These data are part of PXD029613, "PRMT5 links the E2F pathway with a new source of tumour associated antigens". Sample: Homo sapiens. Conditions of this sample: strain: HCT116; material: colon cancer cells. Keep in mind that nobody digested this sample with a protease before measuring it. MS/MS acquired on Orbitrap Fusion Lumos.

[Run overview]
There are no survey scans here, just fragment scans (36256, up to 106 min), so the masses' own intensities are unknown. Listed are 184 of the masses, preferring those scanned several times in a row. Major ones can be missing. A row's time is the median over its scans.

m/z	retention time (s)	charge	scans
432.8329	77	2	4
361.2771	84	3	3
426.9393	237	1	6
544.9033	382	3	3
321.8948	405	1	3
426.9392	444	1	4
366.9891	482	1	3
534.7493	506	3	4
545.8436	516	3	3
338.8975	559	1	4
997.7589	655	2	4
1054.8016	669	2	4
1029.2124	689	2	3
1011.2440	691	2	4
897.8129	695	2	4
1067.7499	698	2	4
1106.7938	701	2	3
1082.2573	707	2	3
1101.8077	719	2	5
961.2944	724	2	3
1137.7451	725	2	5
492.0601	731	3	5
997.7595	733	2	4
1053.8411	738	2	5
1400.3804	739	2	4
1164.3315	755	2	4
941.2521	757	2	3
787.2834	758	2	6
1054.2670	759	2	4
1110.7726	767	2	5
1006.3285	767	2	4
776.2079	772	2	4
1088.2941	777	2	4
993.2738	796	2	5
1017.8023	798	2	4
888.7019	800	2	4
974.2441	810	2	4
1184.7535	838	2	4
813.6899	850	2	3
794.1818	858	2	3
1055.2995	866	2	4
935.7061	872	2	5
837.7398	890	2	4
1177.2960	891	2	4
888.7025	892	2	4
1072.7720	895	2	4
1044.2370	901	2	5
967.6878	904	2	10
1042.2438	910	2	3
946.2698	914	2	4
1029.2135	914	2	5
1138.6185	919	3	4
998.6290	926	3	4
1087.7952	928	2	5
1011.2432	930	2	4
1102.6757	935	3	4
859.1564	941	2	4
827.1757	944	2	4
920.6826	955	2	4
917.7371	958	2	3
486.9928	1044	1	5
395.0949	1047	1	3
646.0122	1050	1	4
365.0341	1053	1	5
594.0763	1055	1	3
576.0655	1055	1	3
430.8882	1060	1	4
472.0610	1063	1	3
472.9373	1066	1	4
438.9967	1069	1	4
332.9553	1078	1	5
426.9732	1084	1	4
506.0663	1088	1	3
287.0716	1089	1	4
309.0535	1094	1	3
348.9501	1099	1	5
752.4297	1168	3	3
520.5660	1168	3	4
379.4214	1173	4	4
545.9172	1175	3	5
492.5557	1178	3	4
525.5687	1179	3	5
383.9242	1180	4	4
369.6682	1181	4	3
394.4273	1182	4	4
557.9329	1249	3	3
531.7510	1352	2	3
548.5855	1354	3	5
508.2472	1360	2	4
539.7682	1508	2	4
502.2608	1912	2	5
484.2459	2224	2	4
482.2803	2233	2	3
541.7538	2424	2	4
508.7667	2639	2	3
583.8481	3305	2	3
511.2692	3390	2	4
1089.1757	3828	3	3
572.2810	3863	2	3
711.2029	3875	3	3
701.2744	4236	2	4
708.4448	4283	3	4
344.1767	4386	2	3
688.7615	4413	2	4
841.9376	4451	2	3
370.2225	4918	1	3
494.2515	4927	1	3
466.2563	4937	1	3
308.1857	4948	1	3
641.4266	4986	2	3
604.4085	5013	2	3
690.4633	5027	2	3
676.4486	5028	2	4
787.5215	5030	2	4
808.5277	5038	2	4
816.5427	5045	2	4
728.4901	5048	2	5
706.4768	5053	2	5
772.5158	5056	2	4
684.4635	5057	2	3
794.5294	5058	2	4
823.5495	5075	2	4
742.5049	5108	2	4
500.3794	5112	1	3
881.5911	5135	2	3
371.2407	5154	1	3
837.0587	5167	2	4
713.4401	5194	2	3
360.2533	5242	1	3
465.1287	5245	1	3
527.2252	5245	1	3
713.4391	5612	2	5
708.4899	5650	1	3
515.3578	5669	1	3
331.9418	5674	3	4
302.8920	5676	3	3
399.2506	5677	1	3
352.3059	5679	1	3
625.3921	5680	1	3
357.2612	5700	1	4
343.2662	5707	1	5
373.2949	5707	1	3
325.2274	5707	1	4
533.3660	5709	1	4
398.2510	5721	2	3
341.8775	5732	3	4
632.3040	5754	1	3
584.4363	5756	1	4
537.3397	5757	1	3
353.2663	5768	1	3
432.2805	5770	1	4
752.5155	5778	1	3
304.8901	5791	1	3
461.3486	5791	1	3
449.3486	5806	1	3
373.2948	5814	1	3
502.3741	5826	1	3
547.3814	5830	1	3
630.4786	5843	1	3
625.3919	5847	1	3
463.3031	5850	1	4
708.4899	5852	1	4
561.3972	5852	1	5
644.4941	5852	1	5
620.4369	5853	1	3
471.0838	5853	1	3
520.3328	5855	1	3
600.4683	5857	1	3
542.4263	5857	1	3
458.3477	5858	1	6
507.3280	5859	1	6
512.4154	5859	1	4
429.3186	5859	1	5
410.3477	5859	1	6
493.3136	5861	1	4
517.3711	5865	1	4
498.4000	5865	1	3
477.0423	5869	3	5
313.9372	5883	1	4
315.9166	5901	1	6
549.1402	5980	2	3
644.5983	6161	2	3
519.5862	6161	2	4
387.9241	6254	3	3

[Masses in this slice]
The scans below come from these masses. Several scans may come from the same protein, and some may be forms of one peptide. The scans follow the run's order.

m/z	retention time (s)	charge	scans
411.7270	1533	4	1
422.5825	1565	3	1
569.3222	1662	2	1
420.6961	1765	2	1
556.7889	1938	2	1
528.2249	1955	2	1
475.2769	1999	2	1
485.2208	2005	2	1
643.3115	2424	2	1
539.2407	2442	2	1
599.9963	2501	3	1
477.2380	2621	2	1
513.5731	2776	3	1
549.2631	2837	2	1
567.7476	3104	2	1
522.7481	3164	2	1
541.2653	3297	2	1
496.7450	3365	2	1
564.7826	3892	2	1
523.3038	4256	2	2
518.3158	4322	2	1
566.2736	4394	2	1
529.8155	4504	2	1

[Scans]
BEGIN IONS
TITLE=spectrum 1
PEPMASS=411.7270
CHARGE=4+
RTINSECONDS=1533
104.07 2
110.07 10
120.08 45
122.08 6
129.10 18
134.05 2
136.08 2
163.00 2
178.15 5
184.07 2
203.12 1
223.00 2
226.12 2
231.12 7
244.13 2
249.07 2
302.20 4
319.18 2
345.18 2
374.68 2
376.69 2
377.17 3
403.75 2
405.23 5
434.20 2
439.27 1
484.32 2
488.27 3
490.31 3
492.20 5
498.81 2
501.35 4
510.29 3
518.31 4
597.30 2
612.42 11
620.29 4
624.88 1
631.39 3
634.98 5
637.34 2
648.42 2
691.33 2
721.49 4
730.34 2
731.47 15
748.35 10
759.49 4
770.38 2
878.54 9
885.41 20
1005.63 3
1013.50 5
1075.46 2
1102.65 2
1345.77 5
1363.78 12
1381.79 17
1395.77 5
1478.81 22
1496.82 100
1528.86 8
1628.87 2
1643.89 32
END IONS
Sequence: FTRILKHGAKDKDD
Estimated confidence: very high, 99%
Alternative assignments: none
Source protein: Myosin regulatory light chain 12A (MYL12A, P19105) (or a close relative)
Peak assignments: imm(H) at 110.07 | imm(F) at 120.08 | y1 at 134.05 | b3²⁺ at 203.12 | int KD at 244.13 | y2 at 249.07 | y7²⁺ at 374.68 | y3 at 377.17 | b3 at 405.23 | y8-H2O²⁺ at 434.20 | int TRIL at 484.32 | a4 at 490.31 | y4 at 492.20 | b4 at 518.31 | y5 at 620.29 | b5 at 631.39 | y6 at 691.33 | y7-H2O at 730.34 | y7 at 748.35 | b6 at 759.49 | b7-H2O at 878.54 | y8 at 885.41 | y9 at 1013.50 | y12 at 1395.77 | y13-H2O at 1478.81 | y13 at 1496.82 | parent at 1643.89

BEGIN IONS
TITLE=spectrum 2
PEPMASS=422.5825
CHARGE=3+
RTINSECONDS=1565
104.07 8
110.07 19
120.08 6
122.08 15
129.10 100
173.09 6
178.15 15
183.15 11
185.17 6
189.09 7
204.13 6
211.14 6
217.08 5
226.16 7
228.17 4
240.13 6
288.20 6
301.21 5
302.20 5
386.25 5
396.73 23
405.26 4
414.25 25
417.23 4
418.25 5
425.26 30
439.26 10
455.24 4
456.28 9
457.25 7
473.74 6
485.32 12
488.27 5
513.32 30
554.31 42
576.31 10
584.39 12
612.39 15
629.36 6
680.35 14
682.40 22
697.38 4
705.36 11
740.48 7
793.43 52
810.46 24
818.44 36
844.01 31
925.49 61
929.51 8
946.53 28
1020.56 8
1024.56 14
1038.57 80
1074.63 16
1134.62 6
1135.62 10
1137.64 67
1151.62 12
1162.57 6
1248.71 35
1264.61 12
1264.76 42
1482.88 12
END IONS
Sequence: KVLDQKEHRL
Estimated confidence: very high, 99%
Alternative assignments: none
Source protein: Heterogeneous nuclear ribonucleoprotein A/B (HNRNPAB, Q99729)
Peak assignments: imm(H) at 110.07 | b2-NH3 at 211.14 | b2 at 228.17 | y2 at 288.20 | y6-H2O²⁺ at 396.73 | y3 at 425.26 | b4-NH3 at 439.26 | b4 at 456.28 | y4 at 554.31 | y5 at 682.40 | y6-NH3 at 793.43 | y6 at 810.46 | y7 at 925.49 | y8-H2O at 1020.56 | y8 at 1038.57 | y9 at 1137.64

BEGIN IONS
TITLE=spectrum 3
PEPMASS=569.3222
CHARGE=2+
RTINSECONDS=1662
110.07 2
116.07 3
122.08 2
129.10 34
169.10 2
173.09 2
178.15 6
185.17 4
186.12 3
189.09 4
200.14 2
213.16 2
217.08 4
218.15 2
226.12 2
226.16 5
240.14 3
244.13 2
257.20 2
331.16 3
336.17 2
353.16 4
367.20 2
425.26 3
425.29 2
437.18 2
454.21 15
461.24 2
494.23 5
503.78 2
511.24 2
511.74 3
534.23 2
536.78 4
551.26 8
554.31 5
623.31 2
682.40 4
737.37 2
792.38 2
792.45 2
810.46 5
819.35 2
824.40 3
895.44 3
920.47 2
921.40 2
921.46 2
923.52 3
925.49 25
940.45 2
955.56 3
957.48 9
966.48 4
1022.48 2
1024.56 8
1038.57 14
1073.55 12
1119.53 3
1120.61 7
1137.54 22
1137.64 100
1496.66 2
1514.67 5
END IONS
Against scan 2, this peptide measures about 128.10 Da lighter. Shared peaks include scan 2's y3, y4, y5, y6, y7 and y8.
Sequence: VLDQKEHRL
Estimated confidence: very high, 99%
Alternative assignments: none
Source protein: Heterogeneous nuclear ribonucleoprotein A/B (HNRNPAB, Q99729)
Peak assignments: imm(H) at 110.07 | a2 at 185.17 | b2 at 213.16 | y3 at 425.26 | b8²⁺ at 503.78 | y4 at 554.31 | y5 at 682.40 | y6-H2O at 792.45 | y6 at 810.46 | y7 at 925.49 | y8 at 1038.57 | parent at 1137.64

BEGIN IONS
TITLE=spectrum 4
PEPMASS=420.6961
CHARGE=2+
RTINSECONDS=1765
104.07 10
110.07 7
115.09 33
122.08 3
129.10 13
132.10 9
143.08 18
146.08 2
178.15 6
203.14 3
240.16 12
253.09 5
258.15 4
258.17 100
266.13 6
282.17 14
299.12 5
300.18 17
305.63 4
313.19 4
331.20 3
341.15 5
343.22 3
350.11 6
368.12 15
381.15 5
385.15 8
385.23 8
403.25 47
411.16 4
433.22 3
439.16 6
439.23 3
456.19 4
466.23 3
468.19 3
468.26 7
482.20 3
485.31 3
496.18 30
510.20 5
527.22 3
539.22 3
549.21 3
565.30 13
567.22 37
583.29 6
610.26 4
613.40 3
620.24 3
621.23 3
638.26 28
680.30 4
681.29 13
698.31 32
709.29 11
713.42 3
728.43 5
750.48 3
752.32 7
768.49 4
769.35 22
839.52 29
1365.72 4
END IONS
Sequence: AADDHQAL
Estimated confidence: very high, 99%
Alternative assignments: none
Source protein: DDB1- and CUL4-associated factor 7 (DCAF7, P61962)
Peak assignments: imm(H) at 110.07 | a2 at 115.09 | y1 at 132.10 | b2 at 143.08 | y2 at 203.14 | y3-H2O at 313.19 | y3 at 331.20 | int DDH at 368.12 | int DHQ at 381.15 | int ADDH at 439.16 | y4 at 468.26 | a5 at 482.20 | int DDHQ at 496.18 | b5 at 510.20 | y5 at 583.29 | a6 at 610.26 | b6-H2O at 620.24 | b6-NH3 at 621.23 | b6 at 638.26 | y6-H2O at 680.30 | y6-NH3 at 681.29 | y6 at 698.31 | b7 at 709.29 | y7-NH3 at 752.32 | y7 at 769.35

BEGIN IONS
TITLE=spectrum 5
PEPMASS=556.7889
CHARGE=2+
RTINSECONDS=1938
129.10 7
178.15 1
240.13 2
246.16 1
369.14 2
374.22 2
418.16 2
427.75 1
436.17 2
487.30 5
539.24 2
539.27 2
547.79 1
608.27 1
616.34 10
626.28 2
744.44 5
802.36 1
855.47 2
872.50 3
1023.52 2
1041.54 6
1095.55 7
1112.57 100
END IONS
Sequence: (-17.03)-QEGKAELQRA
Estimated confidence: high, 85%
Alternative assignments: (-17.03)-QEGAKELQRA, very low, 15%
The order of two neighbouring residues is in doubt.
Source protein: Myosin-3 (MYH3, P11055) (or a close relative)
Peak assignments for the leading candidate: y2 at 246.16 | y3 at 374.22 | y8-H2O²⁺ at 427.75 | y4 at 487.30 | parent-H2O²⁺ at 547.79 | b6-H2O at 608.27 | y5 at 616.34 | b6 at 626.28 | y8-NH3 at 855.47 | y8 at 872.50 | b9 at 1023.52 | parent at 1112.57

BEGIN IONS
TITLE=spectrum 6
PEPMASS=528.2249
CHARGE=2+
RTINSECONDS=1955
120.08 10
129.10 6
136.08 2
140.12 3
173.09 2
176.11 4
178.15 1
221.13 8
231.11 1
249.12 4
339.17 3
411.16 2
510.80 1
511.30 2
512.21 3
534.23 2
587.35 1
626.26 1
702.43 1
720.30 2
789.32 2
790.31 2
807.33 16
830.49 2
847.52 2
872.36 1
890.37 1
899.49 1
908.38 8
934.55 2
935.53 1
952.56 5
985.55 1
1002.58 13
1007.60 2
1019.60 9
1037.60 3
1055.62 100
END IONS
Sequence: FTSGEHTNY
Estimated confidence: very high, 99%
Alternative assignments: none
Source protein: Insulin-degrading enzyme (IDE, P14735)
Peak assignments: imm(F) at 120.08 | imm(Y) at 136.08 | a2 at 221.13 | b2-H2O at 231.11 | b2 at 249.12 | int SGEH at 411.16 | y4 at 534.23 | y6 at 720.30 | y7-H2O at 789.32 | y7-NH3 at 790.31 | y7 at 807.33 | y8-H2O at 890.37 | y8 at 908.38

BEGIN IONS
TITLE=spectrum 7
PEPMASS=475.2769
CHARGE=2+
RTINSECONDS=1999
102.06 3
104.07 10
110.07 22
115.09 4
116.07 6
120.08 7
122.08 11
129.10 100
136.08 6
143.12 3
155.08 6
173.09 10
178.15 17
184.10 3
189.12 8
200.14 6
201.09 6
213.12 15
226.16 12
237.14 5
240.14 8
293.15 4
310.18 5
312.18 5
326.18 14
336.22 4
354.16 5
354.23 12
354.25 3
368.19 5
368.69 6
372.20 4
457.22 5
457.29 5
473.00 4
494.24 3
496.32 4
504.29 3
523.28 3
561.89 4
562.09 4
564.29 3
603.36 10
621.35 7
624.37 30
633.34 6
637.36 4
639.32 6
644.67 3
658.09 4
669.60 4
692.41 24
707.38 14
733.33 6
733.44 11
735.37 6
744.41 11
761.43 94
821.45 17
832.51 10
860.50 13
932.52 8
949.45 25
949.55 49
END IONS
Sequence: KEGPLVHVA
Estimated confidence: very high, 99%
Alternative assignments: none
Source protein: H(+)/Cl(-) exchange transporter 3 (CLCN3, P51790) (or a close relative)
Peak assignments: imm(E) at 102.06 | imm(H) at 110.07 | y2 at 189.12 | b2-H2O at 240.14 | y3 at 326.18 | b6 at 624.37 | y7 at 692.41 | a7 at 733.44 | b7-NH3 at 744.41 | b7 at 761.43 | y8 at 821.45 | a8 at 832.51 | b8 at 860.50 | parent at 949.55

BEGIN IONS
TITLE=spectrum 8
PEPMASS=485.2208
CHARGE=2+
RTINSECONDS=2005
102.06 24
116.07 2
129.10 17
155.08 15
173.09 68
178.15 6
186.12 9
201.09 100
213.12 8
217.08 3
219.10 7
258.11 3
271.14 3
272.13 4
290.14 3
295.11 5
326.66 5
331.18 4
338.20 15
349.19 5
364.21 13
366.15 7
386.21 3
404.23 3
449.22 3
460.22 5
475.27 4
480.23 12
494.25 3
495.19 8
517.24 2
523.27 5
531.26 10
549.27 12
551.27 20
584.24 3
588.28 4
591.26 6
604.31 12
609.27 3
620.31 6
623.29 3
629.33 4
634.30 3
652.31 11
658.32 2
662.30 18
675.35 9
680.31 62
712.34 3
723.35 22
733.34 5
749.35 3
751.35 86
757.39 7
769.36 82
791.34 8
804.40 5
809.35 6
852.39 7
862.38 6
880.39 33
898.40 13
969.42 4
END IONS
Sequence: AEGKYMAEA
Estimated confidence: very high, 99%
Alternative assignments: none
Source protein: Mitochondrial import receptor subunit TOM70 (TOMM70, O94826)
Peak assignments: imm(E) at 102.06 | a2 at 173.09 | int GK at 186.12 | b2 at 201.09 | y2 at 219.10 | b3 at 258.11 | y3-H2O at 272.13 | y3 at 290.14 | int YM at 295.11 | int GKY at 349.19 | int YMA at 366.15 | b4 at 386.21 | int GKYM at 480.23 | int KYMA at 494.25 | int YMAE at 495.19 | b5-H2O at 531.26 | b5 at 549.27 | y5 at 584.24 | a6 at 652.31 | b6-H2O at 662.30 | b6 at 680.31 | y6 at 712.34 | a7 at 723.35 | b7-H2O at 733.34 | b7 at 751.35 | y7 at 769.36 | a8 at 852.39 | b8-H2O at 862.38 | b8 at 880.39 | y8 at 898.40

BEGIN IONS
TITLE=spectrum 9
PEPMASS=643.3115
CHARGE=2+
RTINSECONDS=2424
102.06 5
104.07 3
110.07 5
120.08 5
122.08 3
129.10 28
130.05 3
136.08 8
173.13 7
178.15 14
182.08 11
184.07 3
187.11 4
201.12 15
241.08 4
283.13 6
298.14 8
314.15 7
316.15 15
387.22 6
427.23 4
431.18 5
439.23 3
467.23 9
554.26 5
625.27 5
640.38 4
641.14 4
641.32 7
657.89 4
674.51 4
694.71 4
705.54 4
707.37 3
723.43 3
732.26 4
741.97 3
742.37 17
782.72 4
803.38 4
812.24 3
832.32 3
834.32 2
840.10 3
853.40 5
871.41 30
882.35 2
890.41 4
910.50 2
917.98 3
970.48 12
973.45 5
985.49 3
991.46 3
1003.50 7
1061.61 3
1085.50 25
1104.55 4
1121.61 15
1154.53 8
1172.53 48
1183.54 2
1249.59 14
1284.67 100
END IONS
Sequence: ISDVETKETTY
Estimated confidence: very high, 99%
Alternative assignments: none
Source protein: MAX gene-associated protein (MGA, Q8IWI9)
Peak assignments: imm(E) at 102.06 | imm(Y) at 136.08 | a2 at 173.13 | y1 at 182.08 | b2 at 201.12 | y2 at 283.13 | b3-H2O at 298.14 | b3 at 316.15 | int SDVE at 431.18 | y5 at 641.32 | y6 at 742.37 | y7-H2O at 853.40 | y7 at 871.41 | y8 at 970.48 | b9-H2O at 985.49 | b9 at 1003.50 | y9 at 1085.50 | b10 at 1104.55 | y10-H2O at 1154.53 | y10 at 1172.53

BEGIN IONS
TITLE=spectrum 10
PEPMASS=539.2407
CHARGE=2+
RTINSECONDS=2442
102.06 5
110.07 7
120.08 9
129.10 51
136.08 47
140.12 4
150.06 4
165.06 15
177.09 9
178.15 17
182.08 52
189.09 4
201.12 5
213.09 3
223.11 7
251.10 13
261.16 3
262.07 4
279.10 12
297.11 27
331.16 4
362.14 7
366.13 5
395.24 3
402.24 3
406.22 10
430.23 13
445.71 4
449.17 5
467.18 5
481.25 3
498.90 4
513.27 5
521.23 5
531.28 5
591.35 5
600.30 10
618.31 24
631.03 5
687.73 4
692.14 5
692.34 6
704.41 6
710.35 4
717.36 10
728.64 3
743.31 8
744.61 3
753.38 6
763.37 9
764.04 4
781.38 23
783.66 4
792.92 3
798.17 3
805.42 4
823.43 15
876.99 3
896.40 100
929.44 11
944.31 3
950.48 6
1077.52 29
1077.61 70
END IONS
Sequence: KSDVTSYDY
Estimated confidence: very high, 99%
Alternative assignments: none
Source protein: Beta-galactosidase-1-like protein 2 (GLB1L2, Q8IW92)
Peak assignments: imm(Y) at 136.08 | y1 at 182.08 | int TS at 189.09 | int VT at 201.12 | int SY-CO at 223.11 | int SY at 251.10 | y2-H2O at 279.10 | y2 at 297.11 | b3 at 331.16 | int SYD at 366.13 | a4 at 402.24 | b4 at 430.23 | int TSYD at 467.18 | b5-H2O at 513.27 | b5 at 531.28 | b6-H2O at 600.30 | b6 at 618.31 | a7 at 753.38 | b7-H2O at 763.37 | b7 at 781.38 | b8 at 896.40

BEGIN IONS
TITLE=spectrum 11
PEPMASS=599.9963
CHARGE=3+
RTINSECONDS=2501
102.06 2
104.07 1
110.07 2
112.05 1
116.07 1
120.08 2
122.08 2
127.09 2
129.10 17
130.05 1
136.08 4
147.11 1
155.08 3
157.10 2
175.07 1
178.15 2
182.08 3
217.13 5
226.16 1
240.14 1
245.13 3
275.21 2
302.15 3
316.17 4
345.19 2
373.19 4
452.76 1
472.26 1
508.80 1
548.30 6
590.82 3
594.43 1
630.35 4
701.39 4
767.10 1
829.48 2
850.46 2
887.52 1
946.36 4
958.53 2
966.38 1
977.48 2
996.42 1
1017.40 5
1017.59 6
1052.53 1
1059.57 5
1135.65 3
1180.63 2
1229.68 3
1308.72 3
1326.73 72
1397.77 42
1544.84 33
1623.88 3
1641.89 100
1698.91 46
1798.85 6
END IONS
Sequence: VGPFAPGITEKAPEEKK
Estimated confidence: very high, 99%
Alternative assignments: none
Source protein: Perilipin-3 (PLIN3, O60664)
Peak assignments: imm(E) at 102.06 | imm(F) at 120.08 | int GP-CO at 127.09 | a2 at 129.10 | y1 at 147.11 | int GP at 155.08 | b2 at 157.10 | int PF-CO at 217.13 | a3 at 226.16 | int PF at 245.13 | y2 at 275.21 | int GPF at 302.15 | int PFA at 316.17 | int GPFA at 373.19 | b5 at 472.26 | y5 at 630.35 | y6 at 701.39 | y7 at 829.48 | y8 at 958.53 | y9 at 1059.57 | y11 at 1229.68 | y12-H2O at 1308.72 | y12 at 1326.73 | y13 at 1397.77 | y14 at 1544.84 | y15-H2O at 1623.88 | y15 at 1641.89 | y16 at 1698.91

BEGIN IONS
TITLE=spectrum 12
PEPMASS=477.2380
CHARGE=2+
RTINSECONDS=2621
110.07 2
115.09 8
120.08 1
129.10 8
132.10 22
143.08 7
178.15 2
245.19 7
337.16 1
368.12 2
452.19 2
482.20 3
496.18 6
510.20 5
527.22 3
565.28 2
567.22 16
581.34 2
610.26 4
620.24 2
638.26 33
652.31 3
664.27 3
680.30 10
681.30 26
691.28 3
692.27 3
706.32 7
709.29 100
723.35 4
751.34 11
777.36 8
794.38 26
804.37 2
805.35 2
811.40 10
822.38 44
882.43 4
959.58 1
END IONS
Against scan 4, the neutral mass is about 113.08 Da heavier. Recurring here: that scan's b2, b5, b6, b7 and y1. Shifted by that mass: scan 4's y4 to 581.34 (y5 here), y6 to 811.40 (y7 here), y7 to 882.43 (y8 here).
Sequence: AADDHQALI
Estimated confidence: very high, 99%
Alternative assignments: none
Source protein: DDB1- and CUL4-associated factor 7 (DCAF7, P61962)
Peak assignments: imm(H) at 110.07 | a2 at 115.09 | y1 at 132.10 | b2 at 143.08 | y2 at 245.19 | int HQA at 337.16 | int DDH at 368.12 | int DHQA at 452.19 | a5 at 482.20 | int DDHQ at 496.18 | b5 at 510.20 | y5 at 581.34 | a6 at 610.26 | b6-H2O at 620.24 | b6 at 638.26 | a7 at 681.30 | b7-H2O at 691.28 | b7-NH3 at 692.27 | b7 at 709.29 | a8 at 794.38 | b8-H2O at 804.37 | b8-NH3 at 805.35 | y7 at 811.40 | b8 at 822.38 | y8 at 882.43

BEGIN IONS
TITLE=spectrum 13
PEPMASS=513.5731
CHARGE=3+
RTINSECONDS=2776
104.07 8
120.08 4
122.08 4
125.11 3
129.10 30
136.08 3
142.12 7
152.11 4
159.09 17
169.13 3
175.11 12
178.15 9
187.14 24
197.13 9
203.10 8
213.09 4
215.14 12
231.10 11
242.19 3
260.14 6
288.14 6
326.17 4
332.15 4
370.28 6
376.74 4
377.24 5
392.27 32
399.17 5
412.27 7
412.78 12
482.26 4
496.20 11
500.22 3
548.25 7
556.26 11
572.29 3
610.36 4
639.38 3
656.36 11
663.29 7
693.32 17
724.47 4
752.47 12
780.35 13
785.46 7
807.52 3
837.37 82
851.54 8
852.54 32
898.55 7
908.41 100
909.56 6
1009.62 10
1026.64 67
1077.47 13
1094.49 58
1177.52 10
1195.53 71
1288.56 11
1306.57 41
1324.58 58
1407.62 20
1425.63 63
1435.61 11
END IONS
Sequence: LTETWAGSHSMRY
Estimated confidence: very high, 99%
Alternative assignments: none
Source protein: HLA class I histocompatibility antigen, B alpha chain (HLA-B, P01889) (or a close relative)
Peak assignments: imm(Y) at 136.08 | imm(W) at 159.09 | a2 at 187.14 | b2-H2O at 197.13 | int TE-CO at 203.10 | int TE-H2O at 213.09 | b2 at 215.14 | int TE at 231.10 | int TW-CO at 260.14 | int TW at 288.14 | b3-H2O at 326.17 | int TET at 332.15 | y4 at 556.26 | y5 at 693.32 | y6 at 780.35 | y7 at 837.37 | y8 at 908.41 | y9-NH3 at 1077.47 | y9 at 1094.49 | y10-H2O at 1177.52 | y10 at 1195.53 | y11-H2O at 1306.57 | y11 at 1324.58 | y12-H2O at 1407.62 | y12 at 1425.63
Likely also present: KLKPGDLVGV (2+), giving y2 at 175.11 | b2 at 242.19 | b3 at 370.28 | b6 at 639.38 | y7 at 656.36 | b7 at 752.47 | b8 at 851.54

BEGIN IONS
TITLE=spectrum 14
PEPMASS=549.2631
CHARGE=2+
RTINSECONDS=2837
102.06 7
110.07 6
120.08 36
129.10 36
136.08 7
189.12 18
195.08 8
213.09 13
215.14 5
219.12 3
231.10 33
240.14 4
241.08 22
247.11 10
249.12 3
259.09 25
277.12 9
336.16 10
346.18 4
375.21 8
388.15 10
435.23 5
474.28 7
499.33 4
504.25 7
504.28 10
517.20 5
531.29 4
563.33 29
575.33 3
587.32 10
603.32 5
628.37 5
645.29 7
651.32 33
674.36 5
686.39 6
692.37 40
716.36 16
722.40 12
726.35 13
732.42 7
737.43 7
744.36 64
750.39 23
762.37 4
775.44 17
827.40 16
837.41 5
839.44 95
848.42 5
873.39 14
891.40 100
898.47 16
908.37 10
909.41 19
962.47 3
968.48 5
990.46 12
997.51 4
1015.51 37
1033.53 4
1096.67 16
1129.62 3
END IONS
Sequence: EEFEKVM(+15.99)VA
Estimated confidence: very high, 99%
Alternative assignments: none
Source protein: Cytoplasmic dynein 1 heavy chain 1 (DYNC1H1, Q14204)
Peak assignments: a1 at 102.06 | imm(F) at 120.08 | y2 at 189.12 | int VM(+15.99)-CO at 219.12 | a2 at 231.10 | b2-H2O at 241.08 | int VM(+15.99) at 247.11 | int EF-CO at 249.12 | b2 at 259.09 | int EF at 277.12 | y3 at 336.16 | int VM(+15.99)V at 346.18 | int KVM(+15.99) at 375.21 | b3-H2O at 388.15 | y4 at 435.23 | int KVM(+15.99)V at 474.28 | y5-CH4SO at 499.33 | int EKVM(+15.99) at 504.25 | int FEKV at 504.28 | b4-H2O at 517.20 | y5 at 563.33 | y6-CH4SO at 628.37 | b5-H2O at 645.29 | y6-H2O at 674.36 | y6 at 692.37 | b6-H2O at 744.36 | b6 at 762.37 | y7-CH4SO at 775.44 | y7 at 839.44 | b7-H2O at 891.40 | b7 at 909.41 | y8 at 968.48 | b8-H2O at 990.46

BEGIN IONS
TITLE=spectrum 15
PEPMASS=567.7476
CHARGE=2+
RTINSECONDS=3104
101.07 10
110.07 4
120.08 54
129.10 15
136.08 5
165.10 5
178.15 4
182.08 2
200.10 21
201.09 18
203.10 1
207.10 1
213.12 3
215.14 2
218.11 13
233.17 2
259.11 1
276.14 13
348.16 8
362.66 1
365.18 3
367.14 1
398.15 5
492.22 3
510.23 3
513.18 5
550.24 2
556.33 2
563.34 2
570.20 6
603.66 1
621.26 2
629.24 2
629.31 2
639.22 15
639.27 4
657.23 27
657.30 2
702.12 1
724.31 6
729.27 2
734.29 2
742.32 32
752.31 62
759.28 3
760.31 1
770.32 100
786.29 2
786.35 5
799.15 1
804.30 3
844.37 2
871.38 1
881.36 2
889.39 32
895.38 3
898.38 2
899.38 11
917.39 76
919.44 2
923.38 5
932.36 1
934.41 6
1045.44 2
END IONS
Sequence: MEHDGSLFQA
Estimated confidence: very high, 99%
Alternative assignments: none
Source protein: Hypoxia-inducible factor 1-alpha (HIF1A, Q16665)
Peak assignments: imm(Q) at 101.07 | imm(H) at 110.07 | imm(F) at 120.08 | y2-H2O at 200.10 | y2-NH3 at 201.09 | y2 at 218.11 | int FQ at 276.14 | y3-NH3 at 348.16 | y3 at 365.18 | b3 at 398.15 | b4 at 513.18 | b5 at 570.20 | a6 at 629.24 | b6-H2O at 639.22 | b6 at 657.23 | a7 at 742.32 | b7-H2O at 752.31 | b7 at 770.32 | a8 at 889.39 | b8-H2O at 899.38 | b8 at 917.39 | b9 at 1045.44

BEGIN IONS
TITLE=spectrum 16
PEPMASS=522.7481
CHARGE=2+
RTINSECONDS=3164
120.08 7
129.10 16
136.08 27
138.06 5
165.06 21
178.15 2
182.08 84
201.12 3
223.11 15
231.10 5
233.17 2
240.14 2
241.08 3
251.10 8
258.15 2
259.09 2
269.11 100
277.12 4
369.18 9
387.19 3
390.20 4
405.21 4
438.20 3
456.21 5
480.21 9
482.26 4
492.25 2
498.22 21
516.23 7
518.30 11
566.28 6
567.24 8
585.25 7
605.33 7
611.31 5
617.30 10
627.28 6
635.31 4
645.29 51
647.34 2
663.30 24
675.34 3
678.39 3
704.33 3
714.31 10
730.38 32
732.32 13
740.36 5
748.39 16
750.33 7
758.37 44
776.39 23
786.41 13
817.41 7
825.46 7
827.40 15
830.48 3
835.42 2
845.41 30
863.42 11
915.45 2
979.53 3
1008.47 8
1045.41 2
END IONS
Sequence: EEKEFISY
Estimated confidence: very high, 99%
Alternative assignments: none
Source protein: Cytoplasmic dynein 1 heavy chain 1 (DYNC1H1, Q14204)
Peak assignments: imm(F) at 120.08 | imm(Y) at 136.08 | y1 at 182.08 | int IS at 201.12 | a2 at 231.10 | int EK-H2O at 240.14 | b2-H2O at 241.08 | y2-H2O at 251.10 | int EK at 258.15 | b2 at 259.09 | y2 at 269.11 | int EF at 277.12 | b3-H2O at 369.18 | b3 at 387.19 | int EFI at 390.20 | int KEF at 405.21 | b4-H2O at 498.22 | b4 at 516.23 | int KEFI at 518.30 | a5 at 635.31 | b5-H2O at 645.29 | b5 at 663.30 | a6 at 748.39 | b6-H2O at 758.37 | b6 at 776.39 | y6 at 786.41 | a7 at 835.42 | b7-H2O at 845.41 | b7 at 863.42 | y7 at 915.45

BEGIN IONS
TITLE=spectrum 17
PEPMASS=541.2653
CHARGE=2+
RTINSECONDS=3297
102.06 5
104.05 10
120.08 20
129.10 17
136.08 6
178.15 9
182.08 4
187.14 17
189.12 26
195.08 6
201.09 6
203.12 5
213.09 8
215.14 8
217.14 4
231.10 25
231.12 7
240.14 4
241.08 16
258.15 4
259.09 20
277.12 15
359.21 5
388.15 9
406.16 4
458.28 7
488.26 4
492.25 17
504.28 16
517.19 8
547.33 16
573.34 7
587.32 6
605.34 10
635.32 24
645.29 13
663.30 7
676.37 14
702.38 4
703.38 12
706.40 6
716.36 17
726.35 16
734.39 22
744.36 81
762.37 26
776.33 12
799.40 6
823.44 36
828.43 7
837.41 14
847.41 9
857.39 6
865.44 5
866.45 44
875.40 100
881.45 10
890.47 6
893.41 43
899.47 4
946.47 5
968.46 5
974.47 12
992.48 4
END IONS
Relative to scan 14, the neutral mass is about 16.00 Da lighter. Shared peaks include that scan's b2, b6 and y2. Moved by the same mass: scan 14's b7 to 893.41, y5 to 547.33, y6 to 676.37, y7 to 823.44.
Sequence: EEFEKVMVA
Estimated confidence: very high, 99%
Alternative assignments: none
Source protein: Cytoplasmic dynein 1 heavy chain 1 (DYNC1H1, Q14204)
Peak assignments: a1 at 102.06 | imm(M) at 104.05 | imm(F) at 120.08 | y2 at 189.12 | int VM-CO at 203.12 | a2 at 231.10 | int VM at 231.12 | int EK-H2O at 240.14 | b2-H2O at 241.08 | int EK at 258.15 | b2 at 259.09 | int EF at 277.12 | int KVM at 359.21 | b3-H2O at 388.15 | b3 at 406.16 | int KVMV at 458.28 | int EKVM at 488.26 | int FEKV at 504.28 | b4-H2O at 517.19 | y5 at 547.33 | b5-H2O at 645.29 | b5 at 663.30 | y6 at 676.37 | b6-H2O at 744.36 | b6 at 762.37 | y7 at 823.44 | b7-H2O at 875.40 | b7 at 893.41 | b8-H2O at 974.47 | b8 at 992.48

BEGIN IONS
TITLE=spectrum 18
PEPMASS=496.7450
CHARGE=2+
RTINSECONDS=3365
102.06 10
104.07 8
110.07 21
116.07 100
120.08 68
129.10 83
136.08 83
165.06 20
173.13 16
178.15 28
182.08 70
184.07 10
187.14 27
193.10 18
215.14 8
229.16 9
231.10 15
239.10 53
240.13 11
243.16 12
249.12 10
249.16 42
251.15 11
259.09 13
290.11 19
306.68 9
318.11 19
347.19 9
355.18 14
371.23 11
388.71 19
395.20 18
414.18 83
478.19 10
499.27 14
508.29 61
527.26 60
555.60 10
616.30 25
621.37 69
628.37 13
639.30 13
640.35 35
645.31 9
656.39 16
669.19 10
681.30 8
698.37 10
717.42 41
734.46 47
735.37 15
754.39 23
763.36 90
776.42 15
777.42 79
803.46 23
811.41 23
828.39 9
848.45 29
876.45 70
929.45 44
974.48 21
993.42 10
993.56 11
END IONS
Sequence: FEHILNGY
Estimated confidence: very high, 99%
Alternative assignments: none
Source protein: WD repeat-containing protein 43 (WDR43, Q15061)
Peak assignments: imm(E) at 102.06 | imm(H) at 110.07 | imm(F) at 120.08 | imm(Y) at 136.08 | y1 at 182.08 | y2 at 239.10 | a2 at 249.12 | b3 at 414.18 | a4 at 499.27 | b4 at 527.26 | b5 at 640.35 | b6 at 754.39 | b7 at 811.41 | y7-NH3 at 828.39

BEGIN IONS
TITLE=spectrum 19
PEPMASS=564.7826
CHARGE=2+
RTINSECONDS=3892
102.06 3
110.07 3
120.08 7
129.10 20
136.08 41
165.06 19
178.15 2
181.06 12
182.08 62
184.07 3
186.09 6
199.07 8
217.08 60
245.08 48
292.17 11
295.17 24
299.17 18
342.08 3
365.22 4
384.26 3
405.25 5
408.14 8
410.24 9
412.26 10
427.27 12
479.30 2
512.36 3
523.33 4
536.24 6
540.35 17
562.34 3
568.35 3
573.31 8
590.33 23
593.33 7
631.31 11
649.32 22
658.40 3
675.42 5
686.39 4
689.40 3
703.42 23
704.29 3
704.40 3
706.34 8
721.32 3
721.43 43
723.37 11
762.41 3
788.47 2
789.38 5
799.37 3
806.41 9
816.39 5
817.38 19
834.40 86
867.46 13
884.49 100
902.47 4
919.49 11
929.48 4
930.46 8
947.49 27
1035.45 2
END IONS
Sequence: DEYKIGQLY
Estimated confidence: very high, 99%
Alternative assignments: none
Source protein: Cytoplasmic phosphatidylinositol transfer protein 1 (PITPNC1, Q9UKF7)
Peak assignments: imm(E) at 102.06 | imm(Y) at 136.08 | y1 at 182.08 | int GQ at 186.09 | a2 at 217.08 | b2 at 245.08 | int YK at 292.17 | y2 at 295.17 | int IGQ at 299.17 | int YKI at 405.25 | b3 at 408.14 | int IGQL at 412.26 | int KIGQ at 427.27 | b4 at 536.24 | y5 at 593.33 | b5-H2O at 631.31 | b5 at 649.32 | y6-NH3 at 704.40 | b6 at 706.34 | y6 at 721.43 | a7 at 806.41 | b7-H2O at 816.39 | b7-NH3 at 817.38 | b7 at 834.40 | y7-NH3 at 867.46 | y7 at 884.49 | a8 at 919.49 | b8-H2O at 929.48 | b8-NH3 at 930.46 | b8 at 947.49

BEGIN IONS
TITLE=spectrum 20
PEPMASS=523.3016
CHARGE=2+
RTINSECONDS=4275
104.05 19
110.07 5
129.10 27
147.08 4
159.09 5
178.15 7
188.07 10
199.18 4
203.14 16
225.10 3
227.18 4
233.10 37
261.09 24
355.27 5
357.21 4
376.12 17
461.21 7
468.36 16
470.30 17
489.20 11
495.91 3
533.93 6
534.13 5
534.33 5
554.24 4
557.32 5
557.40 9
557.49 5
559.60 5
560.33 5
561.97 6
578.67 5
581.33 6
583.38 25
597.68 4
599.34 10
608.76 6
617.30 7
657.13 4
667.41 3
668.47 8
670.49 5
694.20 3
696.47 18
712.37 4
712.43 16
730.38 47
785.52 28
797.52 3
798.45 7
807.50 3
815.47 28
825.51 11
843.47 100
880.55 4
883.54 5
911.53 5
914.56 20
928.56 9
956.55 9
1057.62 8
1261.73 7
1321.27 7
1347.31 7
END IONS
Sequence: MEDIKILIA
Estimated confidence: very high, 99%
Alternative assignments: none
Source protein: Hypoxia-inducible factor 1-alpha (HIF1A, Q16665)
Peak assignments: imm(M) at 104.05 | int IL-CO at 199.18 | y2 at 203.14 | int IL at 227.18 | a2 at 233.10 | b2 at 261.09 | int IKI at 355.27 | int DIK at 357.21 | b3 at 376.12 | a4 at 461.21 | int IKIL at 468.36 | int DIKI at 470.30 | b4 at 489.20 | y5 at 557.40 | b5 at 617.30 | y6 at 670.49 | b6-H2O at 712.37 | b6 at 730.38 | y7 at 785.52 | a7 at 815.47 | b7 at 843.47 | y8 at 914.56 | a8 at 928.56 | b8 at 956.55

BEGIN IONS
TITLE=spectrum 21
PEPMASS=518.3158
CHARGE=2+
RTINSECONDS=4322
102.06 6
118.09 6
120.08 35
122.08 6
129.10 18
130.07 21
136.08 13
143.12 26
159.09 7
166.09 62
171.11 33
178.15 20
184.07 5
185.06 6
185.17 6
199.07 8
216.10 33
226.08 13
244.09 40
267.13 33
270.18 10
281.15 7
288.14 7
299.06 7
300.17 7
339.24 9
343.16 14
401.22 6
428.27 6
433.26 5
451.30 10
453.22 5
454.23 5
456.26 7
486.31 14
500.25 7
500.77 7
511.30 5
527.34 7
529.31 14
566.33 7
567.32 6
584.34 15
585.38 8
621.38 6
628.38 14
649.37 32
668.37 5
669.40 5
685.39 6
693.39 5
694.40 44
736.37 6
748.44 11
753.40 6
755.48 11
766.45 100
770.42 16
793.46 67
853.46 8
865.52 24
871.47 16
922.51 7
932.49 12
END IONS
Sequence: AVVPKIFYV
Estimated confidence: very high, 98%
Alternative assignments: none
Source protein: Cytoplasmic phosphatidylinositol transfer protein 1 (PITPNC1, Q9UKF7)
Peak assignments: y1 at 118.09 | imm(F) at 120.08 | imm(Y) at 136.08 | a2 at 143.12 | b2 at 171.11 | b3 at 270.18 | y2 at 281.15 | int PKI at 339.24 | y7²⁺ at 433.26 | int PKIF at 486.31 | int PKIFY at 649.37 | y5 at 669.40 | b7 at 755.48 | y6 at 766.45 | y7 at 865.52
Likely also present: NEVKLWTF (2+), giving y1 at 166.09 | b2 at 244.09 | y2 at 267.13 | b3 at 343.16 | y3 at 453.22 | b5 at 584.34 | y5 at 694.40 | b6 at 770.42 | y6 at 793.46 | b7 at 871.47 | y7 at 922.51

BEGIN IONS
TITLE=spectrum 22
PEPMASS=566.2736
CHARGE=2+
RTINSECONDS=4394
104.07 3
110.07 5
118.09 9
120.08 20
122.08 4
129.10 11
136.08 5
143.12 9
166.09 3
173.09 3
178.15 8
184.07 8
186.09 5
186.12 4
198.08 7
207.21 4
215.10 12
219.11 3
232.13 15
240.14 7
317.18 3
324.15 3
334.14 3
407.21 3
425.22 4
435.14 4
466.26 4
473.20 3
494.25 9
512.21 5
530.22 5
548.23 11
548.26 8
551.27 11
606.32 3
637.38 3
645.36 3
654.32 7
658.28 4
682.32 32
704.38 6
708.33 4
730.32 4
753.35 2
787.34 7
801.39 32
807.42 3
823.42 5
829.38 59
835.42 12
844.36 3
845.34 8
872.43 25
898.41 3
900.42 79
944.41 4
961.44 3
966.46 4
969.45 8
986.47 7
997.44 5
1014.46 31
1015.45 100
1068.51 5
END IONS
Sequence: GLWHGMFANV
Estimated confidence: very high, 99%
Alternative assignments: none
Source protein: Disco-interacting protein 2 homolog B (DIP2B, Q9P265)
Peak assignments: imm(H) at 110.07 | y1 at 118.09 | imm(F) at 120.08 | a2 at 143.12 | int AN at 186.09 | y2-NH3 at 215.10 | int FA at 219.11 | y2 at 232.13 | int WH at 324.15 | a4 at 466.26 | int HGMF at 473.20 | b4 at 494.25 | int WHGM at 512.21 | b5 at 551.27 | a6 at 654.32 | b6 at 682.32 | a7 at 801.39 | b7 at 829.38 | a8 at 872.43 | b8 at 900.42 | y8-NH3 at 944.41 | y8 at 961.44 | a9 at 986.47 | b9-NH3 at 997.44 | b9 at 1014.46

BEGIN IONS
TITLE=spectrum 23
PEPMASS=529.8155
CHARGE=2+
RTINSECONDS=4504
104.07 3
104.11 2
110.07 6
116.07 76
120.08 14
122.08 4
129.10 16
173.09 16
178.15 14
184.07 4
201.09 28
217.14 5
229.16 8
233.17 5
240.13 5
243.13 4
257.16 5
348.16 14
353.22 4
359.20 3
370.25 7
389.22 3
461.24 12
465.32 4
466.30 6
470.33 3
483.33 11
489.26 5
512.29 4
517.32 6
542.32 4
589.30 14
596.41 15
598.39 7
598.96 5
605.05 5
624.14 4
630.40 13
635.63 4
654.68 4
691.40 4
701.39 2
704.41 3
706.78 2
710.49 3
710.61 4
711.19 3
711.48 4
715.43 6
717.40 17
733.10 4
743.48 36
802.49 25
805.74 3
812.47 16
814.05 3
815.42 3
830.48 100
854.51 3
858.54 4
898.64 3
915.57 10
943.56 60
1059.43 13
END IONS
Sequence: AEFLQKLLP
Estimated confidence: very high, 99%
Alternative assignments: none
Source protein: Phosphatidylinositol 4-phosphate 5-kinase type-1 alpha (PIP5K1A, Q99755) (or a close relative)
Peak assignments: y1 at 116.07 | imm(F) at 120.08 | a2 at 173.09 | b2 at 201.09 | y2 at 229.16 | int QK at 257.16 | b3 at 348.16 | b6²⁺ at 359.20 | int LQK at 370.25 | int FLQ at 389.22 | b4 at 461.24 | y4 at 470.33 | int LQKL at 483.33 | int FLQK at 517.32 | b5 at 589.30 | y5 at 598.39 | y6 at 711.48 | b6 at 717.40 | a7 at 802.49 | b7-H2O at 812.47 | b7 at 830.48 | y7 at 858.54 | a8 at 915.57 | b8 at 943.56

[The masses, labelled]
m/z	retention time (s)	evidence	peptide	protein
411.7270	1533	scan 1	FTRILKHGAKDKDD	MYL12A (or a close relative)
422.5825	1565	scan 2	KVLDQKEHRL	HNRNPAB
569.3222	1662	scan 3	VLDQKEHRL	HNRNPAB
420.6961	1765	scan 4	AADDHQAL	DCAF7
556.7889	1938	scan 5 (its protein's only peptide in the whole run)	(-17.03)-QEGKAELQRA	MYH3 (or a close relative) (rests on one peptide)
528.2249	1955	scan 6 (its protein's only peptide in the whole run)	FTSGEHTNY	IDE (rests on one peptide)
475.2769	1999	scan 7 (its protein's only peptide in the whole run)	KEGPLVHVA	CLCN3 (or a close relative) (rests on one peptide)
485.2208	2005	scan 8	AEGKYMAEA	TOMM70
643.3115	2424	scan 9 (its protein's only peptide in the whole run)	ISDVETKETTY	MGA (rests on one peptide)
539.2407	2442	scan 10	KSDVTSYDY	GLB1L2
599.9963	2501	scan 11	VGPFAPGITEKAPEEKK	PLIN3
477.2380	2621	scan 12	AADDHQALI	DCAF7
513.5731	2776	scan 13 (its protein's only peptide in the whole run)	LTETWAGSHSMRY	HLA-B (or a close relative) (rests on one peptide)
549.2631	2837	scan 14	EEFEKVM(+15.99)VA	DYNC1H1
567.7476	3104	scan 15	MEHDGSLFQA	HIF1A
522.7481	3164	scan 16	EEKEFISY	DYNC1H1
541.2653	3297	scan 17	EEFEKVMVA	DYNC1H1
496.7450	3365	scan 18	FEHILNGY	WDR43
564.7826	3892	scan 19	DEYKIGQLY	PITPNC1
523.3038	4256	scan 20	MEDIKILIA	HIF1A
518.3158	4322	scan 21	AVVPKIFYV	PITPNC1
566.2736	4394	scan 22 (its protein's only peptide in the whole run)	GLWHGMFANV	DIP2B (rests on one peptide)
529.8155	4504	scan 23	AEFLQKLLP	PIP5K1A (or a close relative)

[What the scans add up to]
- Scans 2 and 3: 2 peptides of Heterogeneous nuclear ribonucleoprotein A/B (HNRNPAB, Q99729). These scans cover residues 125-134 of its 332 residues.
- Scans 4 and 12: 2 peptides of DDB1- and CUL4-associated factor 7 (DCAF7, P61962). These scans cover residues 285-293 of its 342 residues.
- Scans 14, 16 and 17: 2 peptides of Cytoplasmic dynein 1 heavy chain 1 (DYNC1H1, Q14204). These scans cover residues 94-101 and 407-415 of its 4646 residues.
- Scans 15 and 20: 2 peptides of Hypoxia-inducible factor 1-alpha (HIF1A, Q16665). These scans cover residues 632-640 and 722-731 of its 826 residues.
- Scans 19 and 21: 2 peptides of Cytoplasmic phosphatidylinositol transfer protein 1 (PITPNC1, Q9UKF7). These scans cover residues 15-23 and 74-82 of its 332 residues.